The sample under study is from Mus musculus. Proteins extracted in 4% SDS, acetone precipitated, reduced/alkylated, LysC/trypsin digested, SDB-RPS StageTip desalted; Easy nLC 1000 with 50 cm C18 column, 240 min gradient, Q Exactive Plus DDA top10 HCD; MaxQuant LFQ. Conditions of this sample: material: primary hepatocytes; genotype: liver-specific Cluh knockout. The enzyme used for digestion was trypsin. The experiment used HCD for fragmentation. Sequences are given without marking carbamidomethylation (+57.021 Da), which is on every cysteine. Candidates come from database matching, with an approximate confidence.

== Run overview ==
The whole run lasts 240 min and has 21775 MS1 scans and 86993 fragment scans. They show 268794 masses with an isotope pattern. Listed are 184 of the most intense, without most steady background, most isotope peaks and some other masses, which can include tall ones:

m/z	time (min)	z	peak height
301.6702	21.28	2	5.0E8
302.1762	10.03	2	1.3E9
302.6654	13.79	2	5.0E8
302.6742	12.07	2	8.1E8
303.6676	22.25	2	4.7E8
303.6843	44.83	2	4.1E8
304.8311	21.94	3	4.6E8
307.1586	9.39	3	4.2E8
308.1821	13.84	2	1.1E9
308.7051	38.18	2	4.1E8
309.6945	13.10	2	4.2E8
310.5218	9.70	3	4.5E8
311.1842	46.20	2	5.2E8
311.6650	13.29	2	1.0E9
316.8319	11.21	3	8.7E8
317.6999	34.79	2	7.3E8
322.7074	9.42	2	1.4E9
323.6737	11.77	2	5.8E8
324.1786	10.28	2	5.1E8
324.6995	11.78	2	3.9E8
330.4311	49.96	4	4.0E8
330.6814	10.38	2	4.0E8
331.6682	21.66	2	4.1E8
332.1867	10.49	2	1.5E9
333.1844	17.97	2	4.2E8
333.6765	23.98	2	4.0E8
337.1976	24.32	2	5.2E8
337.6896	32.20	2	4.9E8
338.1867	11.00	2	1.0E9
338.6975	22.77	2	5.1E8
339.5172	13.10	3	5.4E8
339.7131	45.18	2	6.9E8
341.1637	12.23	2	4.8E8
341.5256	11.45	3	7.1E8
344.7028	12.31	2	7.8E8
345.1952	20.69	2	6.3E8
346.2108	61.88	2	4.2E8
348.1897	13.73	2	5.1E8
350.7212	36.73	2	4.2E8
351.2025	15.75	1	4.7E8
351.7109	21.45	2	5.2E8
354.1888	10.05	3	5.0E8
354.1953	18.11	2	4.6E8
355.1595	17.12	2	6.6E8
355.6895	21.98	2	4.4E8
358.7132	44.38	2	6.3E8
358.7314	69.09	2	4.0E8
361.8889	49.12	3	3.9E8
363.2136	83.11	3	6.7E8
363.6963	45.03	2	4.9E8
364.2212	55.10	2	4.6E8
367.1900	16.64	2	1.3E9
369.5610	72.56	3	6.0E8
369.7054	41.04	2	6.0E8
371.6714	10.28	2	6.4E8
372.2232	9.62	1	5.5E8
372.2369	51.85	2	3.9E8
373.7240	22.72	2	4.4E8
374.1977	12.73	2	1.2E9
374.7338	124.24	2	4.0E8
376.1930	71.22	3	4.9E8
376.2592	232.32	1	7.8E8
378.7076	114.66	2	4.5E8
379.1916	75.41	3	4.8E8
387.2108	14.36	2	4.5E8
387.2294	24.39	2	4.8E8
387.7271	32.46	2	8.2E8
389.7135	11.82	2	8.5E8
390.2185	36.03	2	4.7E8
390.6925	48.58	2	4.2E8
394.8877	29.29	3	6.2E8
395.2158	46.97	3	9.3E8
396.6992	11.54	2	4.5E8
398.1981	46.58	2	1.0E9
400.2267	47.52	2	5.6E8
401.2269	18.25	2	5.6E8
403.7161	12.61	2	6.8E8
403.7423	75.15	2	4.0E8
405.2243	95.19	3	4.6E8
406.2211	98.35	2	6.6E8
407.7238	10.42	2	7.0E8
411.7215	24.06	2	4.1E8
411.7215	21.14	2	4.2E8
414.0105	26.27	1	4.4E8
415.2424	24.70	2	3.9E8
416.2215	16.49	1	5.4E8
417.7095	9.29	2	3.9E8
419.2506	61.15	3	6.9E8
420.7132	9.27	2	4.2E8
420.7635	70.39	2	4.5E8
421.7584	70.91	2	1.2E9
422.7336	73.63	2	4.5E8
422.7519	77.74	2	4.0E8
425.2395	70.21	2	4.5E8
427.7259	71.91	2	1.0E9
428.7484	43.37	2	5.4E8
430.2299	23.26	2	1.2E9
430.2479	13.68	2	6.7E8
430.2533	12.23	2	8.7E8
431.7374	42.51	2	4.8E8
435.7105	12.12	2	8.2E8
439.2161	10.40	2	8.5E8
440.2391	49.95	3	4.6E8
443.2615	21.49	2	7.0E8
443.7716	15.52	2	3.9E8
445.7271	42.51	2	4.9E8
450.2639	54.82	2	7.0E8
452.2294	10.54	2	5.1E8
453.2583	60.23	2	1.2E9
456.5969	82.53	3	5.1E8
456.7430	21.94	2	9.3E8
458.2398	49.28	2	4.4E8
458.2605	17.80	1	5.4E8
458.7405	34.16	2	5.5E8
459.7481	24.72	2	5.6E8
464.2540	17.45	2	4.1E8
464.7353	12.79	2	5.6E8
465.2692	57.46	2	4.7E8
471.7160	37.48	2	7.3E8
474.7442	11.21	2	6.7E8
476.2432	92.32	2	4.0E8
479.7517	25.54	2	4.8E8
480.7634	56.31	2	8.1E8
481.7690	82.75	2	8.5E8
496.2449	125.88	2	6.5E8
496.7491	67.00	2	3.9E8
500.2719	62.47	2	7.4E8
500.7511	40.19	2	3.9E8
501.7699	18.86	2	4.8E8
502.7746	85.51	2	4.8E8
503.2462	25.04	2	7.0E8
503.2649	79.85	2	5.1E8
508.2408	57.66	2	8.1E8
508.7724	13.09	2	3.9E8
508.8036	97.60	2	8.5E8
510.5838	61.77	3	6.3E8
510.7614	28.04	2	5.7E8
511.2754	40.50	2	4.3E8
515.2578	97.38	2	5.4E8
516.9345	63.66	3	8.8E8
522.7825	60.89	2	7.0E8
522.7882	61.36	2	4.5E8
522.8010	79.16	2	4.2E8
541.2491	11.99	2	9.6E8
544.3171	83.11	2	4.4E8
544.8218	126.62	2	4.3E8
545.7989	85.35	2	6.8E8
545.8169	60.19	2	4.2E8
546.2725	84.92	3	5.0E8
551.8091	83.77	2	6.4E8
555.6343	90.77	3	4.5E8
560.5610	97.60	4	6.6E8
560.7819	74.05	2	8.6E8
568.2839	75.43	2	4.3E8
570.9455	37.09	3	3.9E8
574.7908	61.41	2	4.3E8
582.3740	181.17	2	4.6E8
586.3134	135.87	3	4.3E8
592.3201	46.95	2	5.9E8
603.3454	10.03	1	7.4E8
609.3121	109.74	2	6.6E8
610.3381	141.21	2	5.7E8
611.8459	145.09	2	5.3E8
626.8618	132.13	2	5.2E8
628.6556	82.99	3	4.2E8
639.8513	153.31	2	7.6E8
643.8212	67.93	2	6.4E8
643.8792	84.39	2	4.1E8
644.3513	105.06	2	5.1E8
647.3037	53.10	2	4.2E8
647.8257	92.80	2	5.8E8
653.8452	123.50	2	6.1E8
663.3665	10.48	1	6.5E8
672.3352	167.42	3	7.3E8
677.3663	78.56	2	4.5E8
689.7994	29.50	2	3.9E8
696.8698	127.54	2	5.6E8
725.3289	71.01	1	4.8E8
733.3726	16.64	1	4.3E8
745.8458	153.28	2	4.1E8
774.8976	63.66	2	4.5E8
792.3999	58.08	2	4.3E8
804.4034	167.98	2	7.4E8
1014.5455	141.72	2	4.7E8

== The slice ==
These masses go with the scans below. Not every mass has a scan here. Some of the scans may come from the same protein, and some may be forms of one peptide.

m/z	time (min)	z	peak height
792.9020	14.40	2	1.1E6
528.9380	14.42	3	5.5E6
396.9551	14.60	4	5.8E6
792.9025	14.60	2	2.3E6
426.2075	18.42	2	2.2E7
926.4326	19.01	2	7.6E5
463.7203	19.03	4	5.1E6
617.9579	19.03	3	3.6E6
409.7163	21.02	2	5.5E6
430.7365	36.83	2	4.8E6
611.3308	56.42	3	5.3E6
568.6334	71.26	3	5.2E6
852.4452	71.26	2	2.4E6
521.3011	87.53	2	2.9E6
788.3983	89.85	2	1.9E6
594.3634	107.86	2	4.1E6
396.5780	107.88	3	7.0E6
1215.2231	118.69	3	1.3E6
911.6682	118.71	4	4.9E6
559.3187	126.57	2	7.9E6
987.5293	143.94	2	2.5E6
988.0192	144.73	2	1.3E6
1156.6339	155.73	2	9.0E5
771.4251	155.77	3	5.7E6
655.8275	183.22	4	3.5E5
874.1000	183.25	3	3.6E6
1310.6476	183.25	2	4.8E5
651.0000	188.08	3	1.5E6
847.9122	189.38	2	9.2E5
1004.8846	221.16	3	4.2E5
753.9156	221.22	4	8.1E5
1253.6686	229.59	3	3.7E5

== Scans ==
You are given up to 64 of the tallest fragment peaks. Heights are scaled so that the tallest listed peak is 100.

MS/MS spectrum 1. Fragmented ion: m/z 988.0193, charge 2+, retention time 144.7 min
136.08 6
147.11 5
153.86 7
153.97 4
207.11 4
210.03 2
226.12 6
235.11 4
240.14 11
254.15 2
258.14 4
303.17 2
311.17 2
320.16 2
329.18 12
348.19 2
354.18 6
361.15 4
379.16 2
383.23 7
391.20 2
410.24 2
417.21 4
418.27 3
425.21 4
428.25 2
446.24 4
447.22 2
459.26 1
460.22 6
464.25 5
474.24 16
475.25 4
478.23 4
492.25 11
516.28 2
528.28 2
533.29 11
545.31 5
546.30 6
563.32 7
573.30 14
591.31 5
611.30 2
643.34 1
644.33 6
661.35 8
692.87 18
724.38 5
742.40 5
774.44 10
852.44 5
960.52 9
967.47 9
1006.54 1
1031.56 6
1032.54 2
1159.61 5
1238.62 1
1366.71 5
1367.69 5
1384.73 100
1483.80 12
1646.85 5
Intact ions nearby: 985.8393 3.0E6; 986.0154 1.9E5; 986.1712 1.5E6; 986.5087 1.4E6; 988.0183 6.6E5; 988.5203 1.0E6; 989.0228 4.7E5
Top candidate: GSIAYVPQQAWIQN(+0.98)GTIK (98%)
Fragment ions:
imm(Y): 136.08
y(1)+: 147.11
int(AY-CO): 207.11
int(PQ): 226.12
int(AY): 235.11
b(3)-H2O+: 240.14
b(3)+: 258.14
b(4)-H2O+: 311.17
b(4)+: 329.18
int(IAY): 348.19
int(PQQ): 354.18
y(4)+: 418.27
int(PQQA): 425.21
a(5)+: 464.25
b(5)-H2O+: 474.24
b(5)+: 492.25
y(9)++: 516.28
y(5)+: 533.29
a(6)+: 563.32
b(6)-H2O+: 573.30
b(6)+: 591.31
int(PQQAW): 611.30
y(6)-H2O+: 643.34
y(11)++: 644.33
y(6)+: 661.35
y(12)++: 692.87
int(PQQAWI): 724.38
y(13)++: 742.40
y(7)+: 774.44
y(8)+: 960.52
y(9)+: 1031.56
y(10)+: 1159.61
y(12)-H2O+: 1366.71
y(12)-NH3+: 1367.69
y(12)+: 1384.73
y(13)+: 1483.80
y(14)+: 1646.85

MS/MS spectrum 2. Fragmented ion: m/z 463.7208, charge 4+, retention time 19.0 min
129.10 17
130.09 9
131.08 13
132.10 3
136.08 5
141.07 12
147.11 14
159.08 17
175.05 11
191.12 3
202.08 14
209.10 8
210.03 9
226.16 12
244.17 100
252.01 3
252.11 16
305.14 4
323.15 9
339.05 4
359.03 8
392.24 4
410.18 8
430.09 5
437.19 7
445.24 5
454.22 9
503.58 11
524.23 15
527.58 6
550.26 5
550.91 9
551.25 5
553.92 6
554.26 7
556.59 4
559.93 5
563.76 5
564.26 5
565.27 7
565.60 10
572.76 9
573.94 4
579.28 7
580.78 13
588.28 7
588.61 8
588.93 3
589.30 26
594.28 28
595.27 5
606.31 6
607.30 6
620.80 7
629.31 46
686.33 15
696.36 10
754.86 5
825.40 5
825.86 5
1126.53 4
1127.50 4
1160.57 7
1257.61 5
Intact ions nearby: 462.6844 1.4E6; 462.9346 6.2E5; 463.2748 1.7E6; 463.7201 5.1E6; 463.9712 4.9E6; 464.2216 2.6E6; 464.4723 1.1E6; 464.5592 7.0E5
Top candidate: ASNAHNPPSDRDKESNI (90%)
Fragment ions:
a(2)+: 131.08
y(1)+: 132.10
b(2)-H2O+: 141.07
b(2)+: 159.08
int(NAH): 323.15
int(NAHN): 437.19
y(13)+++: 503.58
y(15)+++: 565.27
y(15)+++ 13C: 565.60
y(10)++: 580.78
y(16)+++: 594.28
y(11)-NH3++: 620.80
y(11)++: 629.31
y(12)++: 686.33
y(13)++: 754.86
y(10)+: 1160.57
y(11)+: 1257.61

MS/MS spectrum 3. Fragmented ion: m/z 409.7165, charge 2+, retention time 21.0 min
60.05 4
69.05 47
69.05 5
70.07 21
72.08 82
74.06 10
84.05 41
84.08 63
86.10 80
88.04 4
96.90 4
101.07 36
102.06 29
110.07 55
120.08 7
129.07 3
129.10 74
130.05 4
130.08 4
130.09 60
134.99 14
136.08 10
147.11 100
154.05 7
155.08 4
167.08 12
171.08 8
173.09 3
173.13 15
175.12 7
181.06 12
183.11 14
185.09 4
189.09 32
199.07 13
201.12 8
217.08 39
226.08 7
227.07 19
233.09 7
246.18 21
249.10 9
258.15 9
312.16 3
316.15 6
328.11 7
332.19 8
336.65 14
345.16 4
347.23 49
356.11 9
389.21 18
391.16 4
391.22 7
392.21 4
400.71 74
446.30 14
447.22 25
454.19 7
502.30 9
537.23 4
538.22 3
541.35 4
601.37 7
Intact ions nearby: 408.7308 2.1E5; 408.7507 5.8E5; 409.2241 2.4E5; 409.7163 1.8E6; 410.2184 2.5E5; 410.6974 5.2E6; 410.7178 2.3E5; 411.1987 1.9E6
Top candidate: QDEVTVK (95%)
Fragment ions:
imm(V): 72.08
imm(T): 74.06
imm(E-H2O): 84.05
imm(K-NH3): 84.08
imm(D): 88.04
a(1)+: 101.07
imm(E): 102.06
y(1)-H2O+: 129.10
y(1)-NH3+: 130.09
y(1)+: 147.11
b(2)-H2O+: 226.08
b(2)-NH3+: 227.07
y(2)+: 246.18
y(3)+: 347.23
b(3)-NH3+: 356.11
prec-H2O++: 400.71
y(4)+: 446.30
b(4)-H2O+: 454.19

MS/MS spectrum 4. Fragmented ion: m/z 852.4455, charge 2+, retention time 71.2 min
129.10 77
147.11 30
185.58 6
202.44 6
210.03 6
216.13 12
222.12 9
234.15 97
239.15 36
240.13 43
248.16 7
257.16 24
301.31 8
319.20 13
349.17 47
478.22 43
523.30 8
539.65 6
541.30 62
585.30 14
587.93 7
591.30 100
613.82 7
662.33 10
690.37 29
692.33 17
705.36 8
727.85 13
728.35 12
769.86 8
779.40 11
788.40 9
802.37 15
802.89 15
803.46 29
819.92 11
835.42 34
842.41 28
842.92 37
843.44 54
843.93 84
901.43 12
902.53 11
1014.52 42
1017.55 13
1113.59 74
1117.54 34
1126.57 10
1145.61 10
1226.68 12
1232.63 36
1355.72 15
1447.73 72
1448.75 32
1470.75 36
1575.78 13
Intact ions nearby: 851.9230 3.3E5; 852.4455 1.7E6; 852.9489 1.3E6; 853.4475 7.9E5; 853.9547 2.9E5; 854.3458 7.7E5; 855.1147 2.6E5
Top candidate: KQSQSQDVLVLEDSK (99%)
Fragment ions:
y(1)-H2O+: 129.10
y(1)+: 147.11
y(2)-H2O+: 216.13
y(2)+: 234.15
b(2)-H2O+: 239.15
b(2)-NH3+: 240.13
b(2)+: 257.16
y(3)+: 349.17
y(4)+: 478.22
y(5)+: 591.30
y(6)+: 690.37
b(14)++: 779.40
y(14)++: 788.40
b(7)+: 802.37
y(7)+: 803.46
prec-H2O++: 843.44
prec-NH3++: 843.93
b(8)+: 901.43
y(8)+: 902.53
b(9)+: 1014.52
y(9)+: 1017.55
b(10)+: 1113.59
y(10)+: 1145.61
b(11)+: 1226.68
y(11)+: 1232.63
b(12)+: 1355.72
y(13)+: 1447.73
b(13)+: 1470.75
y(14)+: 1575.78

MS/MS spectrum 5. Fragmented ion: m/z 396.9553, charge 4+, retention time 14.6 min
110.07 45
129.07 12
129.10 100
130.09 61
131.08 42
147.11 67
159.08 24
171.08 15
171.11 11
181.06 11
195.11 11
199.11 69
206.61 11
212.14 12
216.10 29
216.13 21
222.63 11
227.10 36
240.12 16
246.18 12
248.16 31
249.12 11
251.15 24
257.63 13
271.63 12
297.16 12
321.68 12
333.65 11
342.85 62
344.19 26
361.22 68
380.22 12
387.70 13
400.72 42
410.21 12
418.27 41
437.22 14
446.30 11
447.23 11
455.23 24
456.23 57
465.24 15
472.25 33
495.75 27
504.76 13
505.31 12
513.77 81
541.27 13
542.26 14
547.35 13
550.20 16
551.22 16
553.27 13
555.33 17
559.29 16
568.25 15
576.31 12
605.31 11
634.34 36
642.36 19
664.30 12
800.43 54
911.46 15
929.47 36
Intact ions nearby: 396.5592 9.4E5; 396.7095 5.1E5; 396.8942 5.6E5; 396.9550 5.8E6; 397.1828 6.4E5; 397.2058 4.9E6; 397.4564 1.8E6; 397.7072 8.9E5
Top candidate: KSQQSPEGTSHGLTK (99%)
Fragment ions:
imm(H): 110.07
y(1)-H2O+: 129.10
y(1)-NH3+: 130.09
int(GT-CO): 131.08
y(1)+: 147.11
int(GT): 159.08
int(GL): 171.11
b(2)-NH3+: 199.11
int(SQ): 216.10
b(2)+: 216.13
int(PE): 227.10
y(2)+: 248.16
b(5)-NH3++: 271.63
y(6)++: 321.68
y(10)+++: 342.85
b(3)+: 344.19
y(8)++: 400.72
y(4)+: 418.27
b(4)-NH3+: 455.23
y(9)-H2O++: 456.23
y(9)++: 465.24
b(4)+: 472.25
y(10)-H2O++: 504.76
y(10)++: 513.77
b(5)-H2O+: 541.27
b(5)-NH3+: 542.26
y(5)+: 555.33
b(5)+: 559.29
y(6)+: 642.36
y(8)+: 800.43
y(9)-H2O+: 911.46
y(9)+: 929.47

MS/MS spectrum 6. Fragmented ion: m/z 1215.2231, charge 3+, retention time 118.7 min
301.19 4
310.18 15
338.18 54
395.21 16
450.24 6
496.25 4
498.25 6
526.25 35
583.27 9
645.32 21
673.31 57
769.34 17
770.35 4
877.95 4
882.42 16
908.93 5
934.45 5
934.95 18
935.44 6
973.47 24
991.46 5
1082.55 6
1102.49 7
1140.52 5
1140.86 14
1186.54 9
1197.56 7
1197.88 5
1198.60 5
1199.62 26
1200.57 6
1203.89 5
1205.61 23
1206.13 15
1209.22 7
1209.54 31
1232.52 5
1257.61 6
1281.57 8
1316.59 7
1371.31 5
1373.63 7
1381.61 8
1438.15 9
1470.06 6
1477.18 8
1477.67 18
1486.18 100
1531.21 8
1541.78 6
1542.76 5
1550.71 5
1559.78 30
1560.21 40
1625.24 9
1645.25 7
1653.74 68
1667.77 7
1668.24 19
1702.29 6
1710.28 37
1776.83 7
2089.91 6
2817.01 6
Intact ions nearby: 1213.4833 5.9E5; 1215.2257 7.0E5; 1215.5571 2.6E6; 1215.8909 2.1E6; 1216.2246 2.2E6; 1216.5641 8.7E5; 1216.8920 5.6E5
Top candidate: SHLGMFPQNSTSEANRDTETGTEASILGESGEYK (99%)
Fragment ions:
y(2)+: 310.18
b(3)+: 338.18
b(4)+: 395.21
y(4)+: 496.25
y(9)++: 498.25
b(5)+: 526.25
y(5)+: 583.27
a(6)+: 645.32
b(6)+: 673.31
y(7)+: 769.34
b(7)+: 770.35
y(8)+: 882.42
y(10)+: 1082.55
b(20)++: 1102.49
b(11)+: 1200.57
prec-H2O+++: 1209.22
prec-NH3+++: 1209.54
b(24)++: 1281.57
y(25)++: 1316.59
y(26)++: 1373.63
b(26)++: 1381.61
b(27)++: 1438.15
y(28)-H2O++: 1477.18
y(28)-NH3++: 1477.67
y(28)++: 1486.18
b(29)++: 1531.21
y(29)-H2O++: 1550.71
y(30)++: 1625.24
y(31)-NH3++: 1645.25
y(31)++: 1653.74
b(32)++: 1667.77
y(32)++: 1710.28

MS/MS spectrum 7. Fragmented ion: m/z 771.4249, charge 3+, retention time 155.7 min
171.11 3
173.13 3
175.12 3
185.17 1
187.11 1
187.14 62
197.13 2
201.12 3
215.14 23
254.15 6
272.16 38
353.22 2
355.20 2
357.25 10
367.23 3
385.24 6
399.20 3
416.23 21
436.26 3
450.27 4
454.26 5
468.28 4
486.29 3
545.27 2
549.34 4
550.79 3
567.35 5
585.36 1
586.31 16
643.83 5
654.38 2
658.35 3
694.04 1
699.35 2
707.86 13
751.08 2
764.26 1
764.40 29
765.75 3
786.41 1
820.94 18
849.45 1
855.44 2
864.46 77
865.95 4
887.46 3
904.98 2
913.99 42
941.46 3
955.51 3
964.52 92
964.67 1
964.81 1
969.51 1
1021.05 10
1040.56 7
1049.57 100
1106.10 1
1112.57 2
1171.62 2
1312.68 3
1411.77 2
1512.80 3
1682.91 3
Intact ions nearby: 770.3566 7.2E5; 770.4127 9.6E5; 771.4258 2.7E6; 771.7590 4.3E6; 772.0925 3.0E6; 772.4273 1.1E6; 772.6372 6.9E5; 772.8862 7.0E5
Top candidate: TLGLTVSLIQDAGRTQIEPGSR (99%)
Fragment ions:
int(LG): 171.11
int(TV-CO): 173.13
y(1)+: 175.12
int(VS): 187.11
a(2)+: 187.14
b(2)-H2O+: 197.13
int(TV): 201.12
b(2)+: 215.14
b(3)-H2O+: 254.15
b(3)+: 272.16
a(4)+: 357.25
b(4)-H2O+: 367.23
b(4)+: 385.24
y(4)-NH3+: 399.20
y(4)+: 416.23
b(5)-H2O+: 468.28
b(5)+: 486.29
y(5)+: 545.27
y(10)++: 550.79
b(6)-H2O+: 567.35
b(6)+: 585.36
y(11)++: 586.31
y(12)++: 643.83
b(7)-H2O+: 654.38
y(6)+: 658.35
y(13)-NH3++: 699.35
y(13)++: 707.86
y(14)++: 764.40
prec-NH3+++: 765.75
y(7)+: 786.41
y(15)++: 820.94
y(16)++: 864.46
y(8)+: 887.46
y(17)++: 913.99
y(18)-H2O++: 955.51
y(18)++: 964.52
y(19)++: 1021.05
y(20)-H2O++: 1040.56
y(20)++: 1049.57
y(21)++: 1106.10
y(11)+: 1171.62

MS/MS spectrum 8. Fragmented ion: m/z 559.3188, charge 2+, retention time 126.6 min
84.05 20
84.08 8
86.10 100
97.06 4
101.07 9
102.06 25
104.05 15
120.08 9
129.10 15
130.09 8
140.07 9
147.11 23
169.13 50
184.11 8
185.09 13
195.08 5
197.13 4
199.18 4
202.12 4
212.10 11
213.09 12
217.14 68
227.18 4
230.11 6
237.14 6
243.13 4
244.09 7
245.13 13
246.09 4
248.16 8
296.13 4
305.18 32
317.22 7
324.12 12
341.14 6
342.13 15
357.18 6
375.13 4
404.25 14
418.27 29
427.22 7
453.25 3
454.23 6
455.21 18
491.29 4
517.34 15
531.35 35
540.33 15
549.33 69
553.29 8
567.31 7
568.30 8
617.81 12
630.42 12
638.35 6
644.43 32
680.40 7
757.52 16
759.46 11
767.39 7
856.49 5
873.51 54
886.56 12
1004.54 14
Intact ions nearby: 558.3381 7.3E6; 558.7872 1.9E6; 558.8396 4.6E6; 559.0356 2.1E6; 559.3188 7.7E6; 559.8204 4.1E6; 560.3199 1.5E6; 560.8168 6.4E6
Top candidate: IMNEILSGIK (99%)
Fragment ions:
imm(E-H2O): 84.05
imm(K-NH3): 84.08
imm(L/I): 86.10
imm(E): 102.06
imm(M): 104.05
y(1)-H2O+: 129.10
y(1)-NH3+: 130.09
y(1)+: 147.11
a(2)+: 217.14
b(2)+: 245.13
y(3)+: 317.22
int(NEI): 357.18
int(MNE): 375.13
y(4)+: 404.25
y(5)+: 517.34
y(6)+: 630.42
y(7)+: 759.46
y(8)+: 873.51
y(9)+: 1004.54
Probably mixed in: QTELLLLGTK/2 at m/z 558.34, with b(2)+ 230.11, y(2)+ 248.16, y(3)+ 305.18, y(4)+ 418.27, y(5)+ 531.35, y(6)+ 644.43, y(7)+ 757.52, y(8)+ 886.56

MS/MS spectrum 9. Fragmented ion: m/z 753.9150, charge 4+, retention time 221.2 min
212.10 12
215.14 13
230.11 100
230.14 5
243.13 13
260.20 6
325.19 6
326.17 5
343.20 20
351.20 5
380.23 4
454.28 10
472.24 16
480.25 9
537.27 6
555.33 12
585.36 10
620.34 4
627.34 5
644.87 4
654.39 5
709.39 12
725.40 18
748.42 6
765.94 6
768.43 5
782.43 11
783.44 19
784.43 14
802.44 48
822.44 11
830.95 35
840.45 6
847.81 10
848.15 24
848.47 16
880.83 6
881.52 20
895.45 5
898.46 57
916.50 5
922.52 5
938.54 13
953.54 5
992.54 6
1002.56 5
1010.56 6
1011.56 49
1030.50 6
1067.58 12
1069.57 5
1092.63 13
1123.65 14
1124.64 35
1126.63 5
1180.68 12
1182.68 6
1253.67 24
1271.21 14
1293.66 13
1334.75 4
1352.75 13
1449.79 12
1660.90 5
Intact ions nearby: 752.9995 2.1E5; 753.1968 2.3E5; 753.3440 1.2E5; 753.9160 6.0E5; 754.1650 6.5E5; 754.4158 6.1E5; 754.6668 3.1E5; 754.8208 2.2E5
Top candidate: TQIEPGSRTVLGIGPGPVELIDEVTGHLK (99%)
Fragment ions:
b(2)-H2O+: 212.10
int(IE-CO): 215.14
b(2)+: 230.11
int(IE): 243.13
y(2)+: 260.20
b(3)-H2O+: 325.19
b(3)-NH3+: 326.17
b(3)+: 343.20
int(PGPV): 351.20
y(3)-NH3+: 380.23
y(4)+: 454.28
b(4)+: 472.24
int(PGPVE): 480.25
y(5)+: 555.33
b(12)++: 620.34
y(11)++: 627.34
y(6)+: 654.39
y(13)++: 725.40
b(16)++: 782.43
y(7)+: 783.44
y(15)++: 802.44
b(17)-NH3++: 822.44
b(17)++: 830.95
y(25)+++: 847.81
y(25)+++ 13C: 848.15
y(8)+: 898.46
b(20)-H2O++: 992.54
y(9)+: 1011.56
b(10)+: 1069.57
y(10)+: 1124.64
y(11)+: 1253.67
y(25)++: 1271.21
b(13)-H2O+: 1334.75
b(13)+: 1352.75
y(13)+: 1449.79
b(17)+: 1660.90

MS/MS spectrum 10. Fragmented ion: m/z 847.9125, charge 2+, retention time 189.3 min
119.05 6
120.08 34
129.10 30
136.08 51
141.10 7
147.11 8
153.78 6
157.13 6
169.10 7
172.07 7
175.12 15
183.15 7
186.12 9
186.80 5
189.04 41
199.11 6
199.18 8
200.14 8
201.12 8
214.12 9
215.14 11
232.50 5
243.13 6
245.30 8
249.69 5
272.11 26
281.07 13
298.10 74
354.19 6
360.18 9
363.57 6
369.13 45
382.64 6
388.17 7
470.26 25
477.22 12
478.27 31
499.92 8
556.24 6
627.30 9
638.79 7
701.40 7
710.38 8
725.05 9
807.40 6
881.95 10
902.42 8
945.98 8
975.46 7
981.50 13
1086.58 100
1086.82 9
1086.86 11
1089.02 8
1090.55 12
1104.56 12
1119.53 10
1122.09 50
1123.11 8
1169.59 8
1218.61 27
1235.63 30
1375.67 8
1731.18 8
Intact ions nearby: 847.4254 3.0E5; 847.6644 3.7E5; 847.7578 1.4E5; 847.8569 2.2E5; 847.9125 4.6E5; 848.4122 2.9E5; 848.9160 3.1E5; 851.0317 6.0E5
Top candidate: unknown

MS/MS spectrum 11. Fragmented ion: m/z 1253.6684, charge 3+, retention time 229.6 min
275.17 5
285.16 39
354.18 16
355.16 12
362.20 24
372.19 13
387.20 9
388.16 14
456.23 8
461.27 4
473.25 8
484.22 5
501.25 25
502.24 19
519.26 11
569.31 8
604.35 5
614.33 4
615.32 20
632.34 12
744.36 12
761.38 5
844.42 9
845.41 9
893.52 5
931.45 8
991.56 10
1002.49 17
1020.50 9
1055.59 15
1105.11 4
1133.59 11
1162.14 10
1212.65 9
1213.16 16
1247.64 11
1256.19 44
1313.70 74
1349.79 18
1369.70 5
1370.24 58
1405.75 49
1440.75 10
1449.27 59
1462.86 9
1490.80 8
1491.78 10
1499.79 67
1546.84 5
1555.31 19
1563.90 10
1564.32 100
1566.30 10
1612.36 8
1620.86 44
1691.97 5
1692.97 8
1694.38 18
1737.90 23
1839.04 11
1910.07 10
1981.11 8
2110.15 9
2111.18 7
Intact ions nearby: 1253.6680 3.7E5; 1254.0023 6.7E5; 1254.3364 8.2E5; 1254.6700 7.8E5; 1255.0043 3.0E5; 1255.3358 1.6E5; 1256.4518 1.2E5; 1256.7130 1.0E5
Top candidate: not identified

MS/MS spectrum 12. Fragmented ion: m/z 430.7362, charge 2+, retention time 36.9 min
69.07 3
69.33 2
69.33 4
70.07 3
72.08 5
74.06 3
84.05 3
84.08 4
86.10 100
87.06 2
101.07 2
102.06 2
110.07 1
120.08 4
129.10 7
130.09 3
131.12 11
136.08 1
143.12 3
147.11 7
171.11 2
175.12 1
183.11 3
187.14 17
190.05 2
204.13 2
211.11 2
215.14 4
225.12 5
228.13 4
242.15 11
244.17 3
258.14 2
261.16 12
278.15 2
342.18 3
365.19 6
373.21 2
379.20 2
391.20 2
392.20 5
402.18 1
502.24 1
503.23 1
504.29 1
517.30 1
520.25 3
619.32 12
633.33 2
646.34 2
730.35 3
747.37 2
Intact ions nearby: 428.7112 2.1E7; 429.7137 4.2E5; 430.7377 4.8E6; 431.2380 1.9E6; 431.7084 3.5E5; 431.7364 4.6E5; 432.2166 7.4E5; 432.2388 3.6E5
Top candidate: IQVQNMK (99%)
Fragment ions:
imm(V): 72.08
imm(Q-NH3): 84.05
imm(K-NH3): 84.08
imm(L/I): 86.10
imm(N): 87.06
imm(Q): 101.07
y(1)-H2O+: 129.10
y(1)-NH3+: 130.09
y(1)+: 147.11
b(2)-NH3+: 225.12
int(QV): 228.13
b(2)+: 242.15
y(2)+: 278.15
int(VQN): 342.18
y(3)+: 392.20
y(4)-H2O+: 502.24
y(4)-NH3+: 503.23
y(4)+: 520.25
y(5)+: 619.32
y(6)-NH3+: 730.35

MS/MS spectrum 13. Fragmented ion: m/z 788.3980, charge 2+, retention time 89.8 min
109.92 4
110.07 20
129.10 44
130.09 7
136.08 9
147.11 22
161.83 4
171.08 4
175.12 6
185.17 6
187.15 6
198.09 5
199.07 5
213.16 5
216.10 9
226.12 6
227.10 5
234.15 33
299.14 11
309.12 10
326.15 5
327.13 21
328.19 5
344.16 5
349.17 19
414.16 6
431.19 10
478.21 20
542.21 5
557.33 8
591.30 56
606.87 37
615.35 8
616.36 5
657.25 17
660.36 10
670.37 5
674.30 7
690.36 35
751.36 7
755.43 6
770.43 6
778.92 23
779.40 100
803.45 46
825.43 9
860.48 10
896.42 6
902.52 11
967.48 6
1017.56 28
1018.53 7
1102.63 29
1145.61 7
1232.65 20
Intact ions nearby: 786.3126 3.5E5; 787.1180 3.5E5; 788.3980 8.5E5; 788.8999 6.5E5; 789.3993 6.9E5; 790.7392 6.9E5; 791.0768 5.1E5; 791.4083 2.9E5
Relative to scan 4, the neutral mass is about 128.10 Da lighter. Shared peaks include scan 4's y(4)+, y(5)+, y(6)+, y(7)+, y(8)+, y(9)+, y(10)+ and y(11)+.
Top candidate: QSQSQDVLVLEDSK (99%)
Fragment ions:
y(1)-H2O+: 129.10
y(1)-NH3+: 130.09
y(1)+: 147.11
int(VL-CO): 185.17
b(2)-H2O+: 198.09
b(2)-NH3+: 199.07
int(VL): 213.16
b(2)+: 216.10
y(2)+: 234.15
b(3)-H2O+: 326.15
b(3)-NH3+: 327.13
b(3)+: 344.16
y(3)+: 349.17
b(4)-NH3+: 414.16
b(4)+: 431.19
y(4)+: 478.21
b(5)-NH3+: 542.21
y(5)+: 591.30
b(6)-NH3+: 657.25
y(6)+: 690.36
prec-H2O++: 779.40
y(7)+: 803.45
y(8)+: 902.52
b(9)-H2O+: 967.48
y(9)+: 1017.56
y(10)+: 1145.61
y(11)+: 1232.65

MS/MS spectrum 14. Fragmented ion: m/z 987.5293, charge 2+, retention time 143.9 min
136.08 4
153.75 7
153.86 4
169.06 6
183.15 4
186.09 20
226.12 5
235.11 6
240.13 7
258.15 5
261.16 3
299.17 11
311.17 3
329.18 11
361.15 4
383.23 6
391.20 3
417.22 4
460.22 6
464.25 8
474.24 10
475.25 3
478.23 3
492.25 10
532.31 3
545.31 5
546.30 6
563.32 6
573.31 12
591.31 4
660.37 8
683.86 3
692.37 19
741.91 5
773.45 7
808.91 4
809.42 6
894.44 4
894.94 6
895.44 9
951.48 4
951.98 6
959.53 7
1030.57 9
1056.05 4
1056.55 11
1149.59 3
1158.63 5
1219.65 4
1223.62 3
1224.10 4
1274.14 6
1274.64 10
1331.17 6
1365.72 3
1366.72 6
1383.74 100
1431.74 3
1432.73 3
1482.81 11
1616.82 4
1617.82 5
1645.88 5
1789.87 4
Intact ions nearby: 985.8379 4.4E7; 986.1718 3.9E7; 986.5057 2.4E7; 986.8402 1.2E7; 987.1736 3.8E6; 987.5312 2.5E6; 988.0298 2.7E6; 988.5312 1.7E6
Relative to scan 1, this peptide measures about 0.98 Da lighter. Recurring here: scan 1's b(3)+, b(4)+, b(5)+ and b(6)+. Shifted by that mass: that scan's y(5)+ to 532.31, y(6)+ to 660.37, y(7)+ to 773.45, y(8)+ to 959.53, y(9)+ to 1030.57.
Top candidate: GSIAYVPQQAWIQNGTIK (99%)
Fragment ions:
imm(Y): 136.08
int(PQ): 226.12
int(AY): 235.11
b(3)-H2O+: 240.13
b(3)+: 258.15
b(4)-H2O+: 311.17
b(4)+: 329.18
a(5)+: 464.25
b(5)-H2O+: 474.24
b(5)+: 492.25
y(5)+: 532.31
a(6)+: 563.32
b(6)-H2O+: 573.31
b(6)+: 591.31
y(6)+: 660.37
y(12)-NH3++: 683.86
y(12)++: 692.37
y(13)++: 741.91
y(7)+: 773.45
y(8)+: 959.53
y(9)+: 1030.57
y(10)+: 1158.63
y(12)-H2O+: 1365.72
y(12)-NH3+: 1366.72
y(12)+: 1383.74
y(13)+: 1482.81
y(14)+: 1645.88

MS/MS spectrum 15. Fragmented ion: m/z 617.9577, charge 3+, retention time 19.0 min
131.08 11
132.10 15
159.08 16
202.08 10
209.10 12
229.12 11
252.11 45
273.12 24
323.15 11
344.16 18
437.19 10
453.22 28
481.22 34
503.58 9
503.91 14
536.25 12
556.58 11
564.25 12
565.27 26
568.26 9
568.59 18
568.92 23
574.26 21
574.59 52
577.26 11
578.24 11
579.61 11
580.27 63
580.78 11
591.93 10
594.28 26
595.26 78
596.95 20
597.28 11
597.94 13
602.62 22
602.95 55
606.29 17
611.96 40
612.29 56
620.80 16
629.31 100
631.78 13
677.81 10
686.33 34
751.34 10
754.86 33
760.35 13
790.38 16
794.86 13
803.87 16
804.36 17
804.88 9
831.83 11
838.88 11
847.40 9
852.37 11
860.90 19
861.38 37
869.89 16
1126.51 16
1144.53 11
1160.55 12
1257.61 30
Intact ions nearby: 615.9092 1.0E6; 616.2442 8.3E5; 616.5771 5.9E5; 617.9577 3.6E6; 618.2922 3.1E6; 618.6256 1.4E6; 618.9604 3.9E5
The same neutral mass as scan 2, in a different charge state and at about the same time. The peaks in common include that scan's y(10)+, y(10)++, y(11)+, y(11)++, y(12)++, y(13)++, y(15)+++ and y(16)+++.
Top candidate: ASNAHNPPSDRDKESNI (99%)
Fragment ions:
a(2)+: 131.08
y(1)+: 132.10
b(2)+: 159.08
int(SN): 202.08
int(AH): 209.10
y(2)-NH3+: 229.12
int(HN): 252.11
b(3)+: 273.12
int(NAH): 323.15
b(4)+: 344.16
int(NAHN): 437.19
a(5)+: 453.22
b(5)+: 481.22
y(15)+++: 565.27
b(11)++: 574.26
b(6)-H2O+: 577.26
b(6)-NH3+: 578.24
y(10)++: 580.78
y(16)+++: 594.28
b(6)+: 595.26
prec-H2O+++: 611.96
prec-NH3+++: 612.29
y(11)-NH3++: 620.80
y(11)++: 629.31
b(12)++: 631.78
y(12)-NH3++: 677.81
y(12)++: 686.33
b(14)-H2O++: 751.34
y(13)++: 754.86
b(14)++: 760.35
y(14)++: 790.38
b(15)-H2O++: 794.86
b(15)++: 803.87
b(15)++ 13C: 804.36
y(15)-NH3++: 838.88
y(15)++: 847.40
b(16)-NH3++: 852.37
y(10)+: 1160.55
y(11)+: 1257.61

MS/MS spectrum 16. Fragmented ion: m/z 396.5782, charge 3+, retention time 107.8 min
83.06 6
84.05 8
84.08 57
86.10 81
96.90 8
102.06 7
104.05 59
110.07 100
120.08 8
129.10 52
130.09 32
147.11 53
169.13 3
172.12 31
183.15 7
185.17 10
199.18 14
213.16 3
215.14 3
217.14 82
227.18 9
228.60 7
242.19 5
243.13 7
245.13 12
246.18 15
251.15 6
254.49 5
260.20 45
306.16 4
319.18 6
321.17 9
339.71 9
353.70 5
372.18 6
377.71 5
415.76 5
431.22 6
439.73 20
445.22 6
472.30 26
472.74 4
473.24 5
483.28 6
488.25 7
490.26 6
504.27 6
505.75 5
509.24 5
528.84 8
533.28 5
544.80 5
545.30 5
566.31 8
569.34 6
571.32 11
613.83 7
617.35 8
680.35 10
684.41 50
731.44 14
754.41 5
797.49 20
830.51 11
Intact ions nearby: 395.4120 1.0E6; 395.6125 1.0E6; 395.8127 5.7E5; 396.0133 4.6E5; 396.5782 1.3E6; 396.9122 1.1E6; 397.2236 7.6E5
Top candidate: MILVVRTDLK (99%)
Fragment ions:
imm(K-NH3): 84.08
imm(L/I): 86.10
imm(M): 104.05
y(1)-H2O+: 129.10
y(1)-NH3+: 130.09
y(1)+: 147.11
int(LV-CO): 185.17
int(IL-CO): 199.18
int(LV): 213.16
a(2)+: 217.14
int(IL): 227.18
y(2)-H2O+: 242.19
b(2)+: 245.13
y(2)+: 260.20
y(7)++: 415.76
y(8)++: 472.30
y(9)++: 528.84
y(6)+: 731.44
y(7)+: 830.51

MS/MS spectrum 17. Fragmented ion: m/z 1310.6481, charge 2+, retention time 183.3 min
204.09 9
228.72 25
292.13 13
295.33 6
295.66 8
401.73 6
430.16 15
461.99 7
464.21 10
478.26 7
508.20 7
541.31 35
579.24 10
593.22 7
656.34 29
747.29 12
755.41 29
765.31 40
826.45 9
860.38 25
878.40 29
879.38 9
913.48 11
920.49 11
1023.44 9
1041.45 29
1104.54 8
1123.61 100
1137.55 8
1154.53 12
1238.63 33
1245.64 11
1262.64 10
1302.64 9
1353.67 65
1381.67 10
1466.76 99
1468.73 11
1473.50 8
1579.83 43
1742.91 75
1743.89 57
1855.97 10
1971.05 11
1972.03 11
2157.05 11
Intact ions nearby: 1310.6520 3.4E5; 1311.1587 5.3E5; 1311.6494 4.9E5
Top candidate: ATYQDADIYILDDPLSAVDTHVGK (99%)
Fragment ions:
int(YQ): 292.13
int(QDAD): 430.16
b(4)+: 464.21
int(TYQD): 508.20
y(5)+: 541.31
b(5)+: 579.24
y(6)+: 656.34
b(7)-H2O+: 747.29
y(7)+: 755.41
b(7)+: 765.31
y(8)+: 826.45
b(8)-H2O+: 860.38
b(8)+: 878.40
y(9)+: 913.48
b(9)-H2O+: 1023.44
b(9)+: 1041.45
y(11)+: 1123.61
b(10)+: 1154.53
y(12)+: 1238.63
y(13)+: 1353.67
y(14)+: 1466.76
y(15)+: 1579.83
y(16)+: 1742.91
y(17)+: 1855.97
y(20)+: 2157.05

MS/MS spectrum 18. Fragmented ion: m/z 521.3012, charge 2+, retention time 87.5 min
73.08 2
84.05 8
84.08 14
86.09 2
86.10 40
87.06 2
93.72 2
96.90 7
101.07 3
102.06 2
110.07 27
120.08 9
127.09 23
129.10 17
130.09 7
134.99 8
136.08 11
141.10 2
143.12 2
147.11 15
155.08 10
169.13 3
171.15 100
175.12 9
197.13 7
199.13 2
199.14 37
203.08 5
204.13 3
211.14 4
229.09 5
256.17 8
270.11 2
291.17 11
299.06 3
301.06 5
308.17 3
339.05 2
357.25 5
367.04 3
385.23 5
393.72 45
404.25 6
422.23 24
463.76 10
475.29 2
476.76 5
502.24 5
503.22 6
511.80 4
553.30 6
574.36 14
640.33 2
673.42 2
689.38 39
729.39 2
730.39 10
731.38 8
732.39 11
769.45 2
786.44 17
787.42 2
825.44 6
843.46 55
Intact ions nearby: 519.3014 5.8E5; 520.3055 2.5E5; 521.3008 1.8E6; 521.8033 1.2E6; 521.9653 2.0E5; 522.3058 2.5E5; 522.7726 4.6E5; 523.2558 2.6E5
Top candidate: VVGPN(+0.98)GLLSGK (99%)
Fragment ions:
imm(K-NH3): 84.08
imm(L/I): 86.10
int(GP-CO): 127.09
y(1)-H2O+: 129.10
y(1)-NH3+: 130.09
y(1)+: 147.11
int(GP): 155.08
a(2)+: 171.15
b(2)+: 199.14
y(2)+: 204.13
b(3)+: 256.17
int(GPN(+0.98)): 270.11
y(3)+: 291.17
y(8)++: 393.72
y(4)+: 404.25
y(9)++: 422.23
y(6)+: 574.36
y(7)+: 689.38
y(8)+: 786.44
y(9)-H2O+: 825.44
y(9)+: 843.46

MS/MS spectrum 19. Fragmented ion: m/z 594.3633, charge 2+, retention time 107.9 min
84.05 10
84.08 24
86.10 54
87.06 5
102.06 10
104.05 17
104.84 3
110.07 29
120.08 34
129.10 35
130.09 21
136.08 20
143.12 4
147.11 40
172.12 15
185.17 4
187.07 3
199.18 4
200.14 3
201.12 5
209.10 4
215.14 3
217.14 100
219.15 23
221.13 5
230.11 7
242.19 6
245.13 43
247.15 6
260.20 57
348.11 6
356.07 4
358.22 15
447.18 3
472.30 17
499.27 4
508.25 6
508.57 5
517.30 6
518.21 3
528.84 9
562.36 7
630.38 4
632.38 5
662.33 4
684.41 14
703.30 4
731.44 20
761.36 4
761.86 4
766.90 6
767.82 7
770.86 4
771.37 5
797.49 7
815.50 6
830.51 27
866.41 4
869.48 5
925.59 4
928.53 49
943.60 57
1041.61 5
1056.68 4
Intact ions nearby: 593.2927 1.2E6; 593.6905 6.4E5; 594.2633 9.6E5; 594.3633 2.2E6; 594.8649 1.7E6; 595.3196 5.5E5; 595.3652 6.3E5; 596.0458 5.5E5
Same neutral mass as scan 16, in a different charge state and at about the same time. Recurring here: that scan's b(2)+, y(1)+, y(2)+, y(6)+, y(7)+, y(8)++ and y(9)++.
Top candidate: MILVVRTDLK (99%)
Fragment ions:
imm(K-NH3): 84.08
imm(L/I): 86.10
imm(M): 104.05
y(1)-H2O+: 129.10
y(1)-NH3+: 130.09
y(1)+: 147.11
a(2)+: 217.14
y(2)-H2O+: 242.19
b(2)+: 245.13
y(2)+: 260.20
b(3)+: 358.22
y(8)++: 472.30
y(9)++: 528.84
y(5)+: 632.38
y(6)+: 731.44
y(7)+: 830.51
y(8)-H2O+: 925.59
b(8)+: 928.53
y(8)+: 943.60
b(9)+: 1041.61
y(9)+: 1056.68

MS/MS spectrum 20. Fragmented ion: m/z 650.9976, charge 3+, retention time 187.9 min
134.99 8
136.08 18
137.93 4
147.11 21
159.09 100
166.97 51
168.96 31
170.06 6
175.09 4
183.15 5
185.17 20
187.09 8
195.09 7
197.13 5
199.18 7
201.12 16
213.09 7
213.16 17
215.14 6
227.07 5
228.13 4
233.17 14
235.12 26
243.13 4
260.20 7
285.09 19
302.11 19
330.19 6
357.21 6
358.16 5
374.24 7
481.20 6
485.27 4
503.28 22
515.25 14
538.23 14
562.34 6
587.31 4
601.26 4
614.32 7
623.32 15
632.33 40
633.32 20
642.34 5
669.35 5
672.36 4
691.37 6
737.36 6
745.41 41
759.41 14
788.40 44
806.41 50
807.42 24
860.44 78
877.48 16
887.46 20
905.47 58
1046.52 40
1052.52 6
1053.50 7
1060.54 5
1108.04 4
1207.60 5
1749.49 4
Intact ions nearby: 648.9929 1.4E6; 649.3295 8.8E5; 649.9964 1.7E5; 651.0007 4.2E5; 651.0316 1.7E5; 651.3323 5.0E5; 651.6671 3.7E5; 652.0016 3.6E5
Top candidate: HPLTIEDVWDIEENLK (99%)
Fragment ions:
y(1)+: 147.11
imm(W): 159.09
int(LT-H2O): 197.13
int(LT): 215.14
int(NL): 228.13
b(2)+: 235.12
int(IE): 243.13
y(2)+: 260.20
int(WD): 302.11
b(3)-H2O+: 330.19
y(3)-NH3+: 357.21
int(IED): 358.16
y(3)+: 374.24
y(4)-H2O+: 485.27
y(4)+: 503.28
y(8)-NH3++: 515.25
b(5)+: 562.34
y(5)-H2O+: 614.32
y(5)+: 632.33
int(PLTIED): 669.35
b(6)+: 691.37
y(6)+: 745.41
b(7)-H2O+: 788.40
b(7)+: 806.41
y(7)+: 860.44
a(8)+: 877.48
b(8)-H2O+: 887.46
b(8)+: 905.47
y(8)+: 1046.52

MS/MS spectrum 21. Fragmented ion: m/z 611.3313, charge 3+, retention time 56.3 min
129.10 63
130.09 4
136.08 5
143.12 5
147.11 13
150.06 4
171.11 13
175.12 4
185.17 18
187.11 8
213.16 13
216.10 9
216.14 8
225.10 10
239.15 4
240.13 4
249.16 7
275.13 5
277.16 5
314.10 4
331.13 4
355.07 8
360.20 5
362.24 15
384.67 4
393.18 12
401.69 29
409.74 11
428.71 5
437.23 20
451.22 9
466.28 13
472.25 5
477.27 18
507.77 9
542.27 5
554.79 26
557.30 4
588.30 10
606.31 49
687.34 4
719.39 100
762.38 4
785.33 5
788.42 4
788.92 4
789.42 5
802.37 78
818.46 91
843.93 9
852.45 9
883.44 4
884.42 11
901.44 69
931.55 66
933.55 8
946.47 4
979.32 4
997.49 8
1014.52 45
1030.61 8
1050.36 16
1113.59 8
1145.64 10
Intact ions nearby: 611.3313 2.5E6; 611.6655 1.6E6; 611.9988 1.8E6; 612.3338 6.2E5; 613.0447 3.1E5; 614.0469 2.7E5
Against scan 4, this peptide measures about 128.10 Da heavier. Shared peaks include that scan's b(7)+, b(8)+, b(9)+, b(10)+ and y(1)+. Moved by the same mass: that scan's y(2)+ to 362.24 (y(3)+ here), y(3)+ to 477.27 (y(4)+ here), y(4)+ to 606.31 (y(5)+ here), y(5)+ to 719.39 (y(6)+ here), y(6)+ to 818.46 (y(7)+ here).
Top candidate: KQSQSQDVLVLEDSKK (99%)
Fragment ions:
y(1)-H2O+: 129.10
y(1)-NH3+: 130.09
y(1)+: 147.11
int(VL-CO): 185.17
int(VL): 213.16
int(QS): 216.10
int(SK): 216.14
b(2)-H2O+: 239.15
b(2)-NH3+: 240.13
int(SQD): 331.13
y(6)++: 360.20
y(3)+: 362.24
b(7)-NH3++: 393.18
b(7)++: 401.69
y(7)++: 409.74
b(8)++: 451.22
y(8)++: 466.28
b(4)+: 472.25
y(4)+: 477.27
b(9)++: 507.77
b(10)++: 557.30
y(5)-H2O+: 588.30
y(5)+: 606.31
b(6)+: 687.34
y(6)+: 719.39
y(14)++: 788.42
y(14)++ 13C: 788.92
y(14)++ 13C2: 789.42
b(7)+: 802.37
y(7)+: 818.46
y(15)-NH3++: 843.93
y(15)++: 852.45
b(8)-NH3+: 884.42
b(8)+: 901.44
y(8)+: 931.55
b(9)-NH3+: 997.49
b(9)+: 1014.52
y(9)+: 1030.61
b(10)+: 1113.59
y(10)+: 1145.64

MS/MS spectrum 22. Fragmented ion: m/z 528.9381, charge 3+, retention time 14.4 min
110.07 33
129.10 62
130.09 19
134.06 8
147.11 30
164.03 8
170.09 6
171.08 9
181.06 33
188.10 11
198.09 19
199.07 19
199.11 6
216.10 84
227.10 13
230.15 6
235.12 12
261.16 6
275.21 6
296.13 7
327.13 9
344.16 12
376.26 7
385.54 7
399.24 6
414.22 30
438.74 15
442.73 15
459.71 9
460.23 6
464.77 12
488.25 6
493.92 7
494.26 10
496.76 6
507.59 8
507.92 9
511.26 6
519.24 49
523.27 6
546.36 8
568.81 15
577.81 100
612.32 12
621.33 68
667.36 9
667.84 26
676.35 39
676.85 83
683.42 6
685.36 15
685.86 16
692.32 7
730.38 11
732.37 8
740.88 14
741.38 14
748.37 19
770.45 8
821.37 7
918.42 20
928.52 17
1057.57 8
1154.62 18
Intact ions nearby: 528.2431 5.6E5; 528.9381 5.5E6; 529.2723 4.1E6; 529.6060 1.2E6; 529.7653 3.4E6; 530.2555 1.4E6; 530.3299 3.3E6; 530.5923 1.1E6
Top candidate: SQQSPEGTSHGLTKK (99%)
Fragment ions:
imm(H): 110.07
y(1)-H2O+: 129.10
y(1)-NH3+: 130.09
y(1)+: 147.11
a(2)+: 188.10
b(2)-H2O+: 198.09
b(2)-NH3+: 199.07
int(PE-CO): 199.11
b(2)+: 216.10
int(PE): 227.10
int(TK): 230.15
y(2)+: 275.21
b(3)-NH3+: 327.13
b(3)+: 344.16
y(3)+: 376.26
y(9)++: 464.77
y(5)+: 546.36
y(11)-H2O++: 568.81
y(11)++: 577.81
y(12)-H2O++: 612.32
y(12)++: 621.33
y(13)-H2O++: 676.35
y(13)-NH3++: 676.85
y(6)+: 683.42
y(13)++: 685.36
y(13)++ 13C: 685.86
y(14)-NH3++: 740.88
y(14)-NH3++ 13C: 741.38
y(7)+: 770.45
y(9)+: 928.52
y(10)+: 1057.57
y(11)+: 1154.62

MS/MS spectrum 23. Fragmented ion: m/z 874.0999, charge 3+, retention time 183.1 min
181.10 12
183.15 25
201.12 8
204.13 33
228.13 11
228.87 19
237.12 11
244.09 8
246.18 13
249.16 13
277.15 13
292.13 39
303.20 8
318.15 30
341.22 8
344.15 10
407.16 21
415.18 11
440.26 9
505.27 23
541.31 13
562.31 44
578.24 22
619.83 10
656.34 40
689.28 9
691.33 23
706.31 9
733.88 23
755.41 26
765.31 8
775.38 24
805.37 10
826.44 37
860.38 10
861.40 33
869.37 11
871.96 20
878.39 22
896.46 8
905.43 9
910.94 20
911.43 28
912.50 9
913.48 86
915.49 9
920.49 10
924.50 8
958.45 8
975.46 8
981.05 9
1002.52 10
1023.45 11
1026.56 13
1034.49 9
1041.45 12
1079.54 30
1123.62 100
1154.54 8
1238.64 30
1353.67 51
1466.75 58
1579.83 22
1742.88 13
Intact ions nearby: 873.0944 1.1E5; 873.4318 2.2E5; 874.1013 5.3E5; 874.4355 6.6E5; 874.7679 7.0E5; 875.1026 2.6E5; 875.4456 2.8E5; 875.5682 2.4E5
The same neutral mass as scan 17, at another charge and at about the same time. Shared peaks include that scan's y(8)+, y(9)+, y(11)+, y(12)+, y(13)+, y(14)+, y(15)+ and y(16)+.
Top candidate: ATYQDADIYILDDPLSAVDTHVGK (99%)
Fragment ions:
int(LS): 201.12
y(2)+: 204.13
int(QD): 244.09
int(IY-CO): 249.16
int(IY): 277.15
int(YQ): 292.13
y(3)+: 303.20
b(3)-H2O+: 318.15
int(LDD): 344.15
int(YQD): 407.16
y(4)+: 440.26
y(10)-NH3++: 505.27
y(5)+: 541.31
y(11)++: 562.31
y(12)++: 619.83
y(6)+: 656.34
y(14)++: 733.88
y(7)+: 755.41
b(7)+: 765.31
y(8)+: 826.44
b(8)-H2O+: 860.38
y(16)++: 871.96
b(8)+: 878.39
y(9)-NH3+: 896.46
y(9)+: 913.48
b(9)-H2O+: 1023.45
y(10)+: 1026.56
b(9)+: 1041.45
y(11)+: 1123.62
b(10)+: 1154.54
y(12)+: 1238.64
y(13)+: 1353.67
y(14)+: 1466.75
y(15)+: 1579.83
y(16)+: 1742.88

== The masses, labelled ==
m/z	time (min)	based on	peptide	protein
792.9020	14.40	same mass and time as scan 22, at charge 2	SQQSPEGTSHGLTKK	Abcc2
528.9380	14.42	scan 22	SQQSPEGTSHGLTKK	Abcc2
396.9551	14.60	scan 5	KSQQSPEGTSHGLTK	Abcc2
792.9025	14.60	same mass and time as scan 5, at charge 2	KSQQSPEGTSHGLTK	Abcc2
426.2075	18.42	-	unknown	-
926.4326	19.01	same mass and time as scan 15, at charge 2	ASNAHNPPSDRDKESNI	Slc16a7
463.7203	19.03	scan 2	ASNAHNPPSDRDKESNI	Slc16a7
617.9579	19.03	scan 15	ASNAHNPPSDRDKESNI	Slc16a7
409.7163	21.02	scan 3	QDEVTVK	Slc16a7
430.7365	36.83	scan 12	IQVQNMK	Abcc2
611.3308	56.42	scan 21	KQSQSQDVLVLEDSKK	Abcc2
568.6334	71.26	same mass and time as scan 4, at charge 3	KQSQSQDVLVLEDSK	Abcc2
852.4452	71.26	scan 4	KQSQSQDVLVLEDSK	Abcc2
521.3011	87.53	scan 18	VVGPN(+0.98)GLLSGK	Abcc2
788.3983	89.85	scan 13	QSQSQDVLVLEDSK	Abcc2
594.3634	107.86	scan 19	MILVVRTDLK	Ptrh2
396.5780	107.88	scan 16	MILVVRTDLK	Ptrh2
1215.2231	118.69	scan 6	SHLGMFPQNSTSEANRDTETGTEASILGESGEYK	Ptrh2
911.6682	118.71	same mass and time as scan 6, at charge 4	SHLGMFPQNSTSEANRDTETGTEASILGESGEYK	Ptrh2
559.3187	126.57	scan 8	IMNEILSGIK	Abcc2
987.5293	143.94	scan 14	GSIAYVPQQAWIQNGTIK	Abcc2
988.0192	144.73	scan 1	GSIAYVPQQAWIQN(+0.98)GTIK	Abcc2
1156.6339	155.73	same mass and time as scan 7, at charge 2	TLGLTVSLIQDAGRTQIEPGSR	Ptrh2
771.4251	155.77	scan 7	TLGLTVSLIQDAGRTQIEPGSR	Ptrh2
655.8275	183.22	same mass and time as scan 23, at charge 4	ATYQDADIYILDDPLSAVDTHVGK	Abcc2
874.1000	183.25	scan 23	ATYQDADIYILDDPLSAVDTHVGK	Abcc2
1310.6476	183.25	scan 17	ATYQDADIYILDDPLSAVDTHVGK	Abcc2
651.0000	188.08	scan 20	HPLTIEDVWDIEENLK	Abcc2
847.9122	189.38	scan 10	unknown	-
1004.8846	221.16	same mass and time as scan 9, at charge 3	TQIEPGSRTVLGIGPGPVELIDEVTGHLK	Ptrh2
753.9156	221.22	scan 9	TQIEPGSRTVLGIGPGPVELIDEVTGHLK	Ptrh2
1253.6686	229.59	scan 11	unknown	-

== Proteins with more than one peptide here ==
- Scans 1, 4, 5, 8, 12, 13, 14, 17, 18, 20, 21, 22 and 23: 11 peptides of ATP-binding cassette sub-family C member 2 (Abcc2, Q8VI47). These scans cover residues 218-233, 262-292, 485-491, 499-508, 697-714, 772-795 and 801-811 of its 1543 residues.
- Scans 2, 3 and 15: 2 peptides of Monocarboxylate transporter 2 (Slc16a7, O70451). These scans cover residues 461-484 of its 484 residues.
- Scans 6, 7, 9, 16 and 19: 4 peptides of Peptidyl-tRNA hydrolase 2, mitochondrial (Ptrh2, Q8R2Y8). These scans cover residues 35-78 and 137-179 of its 181 residues.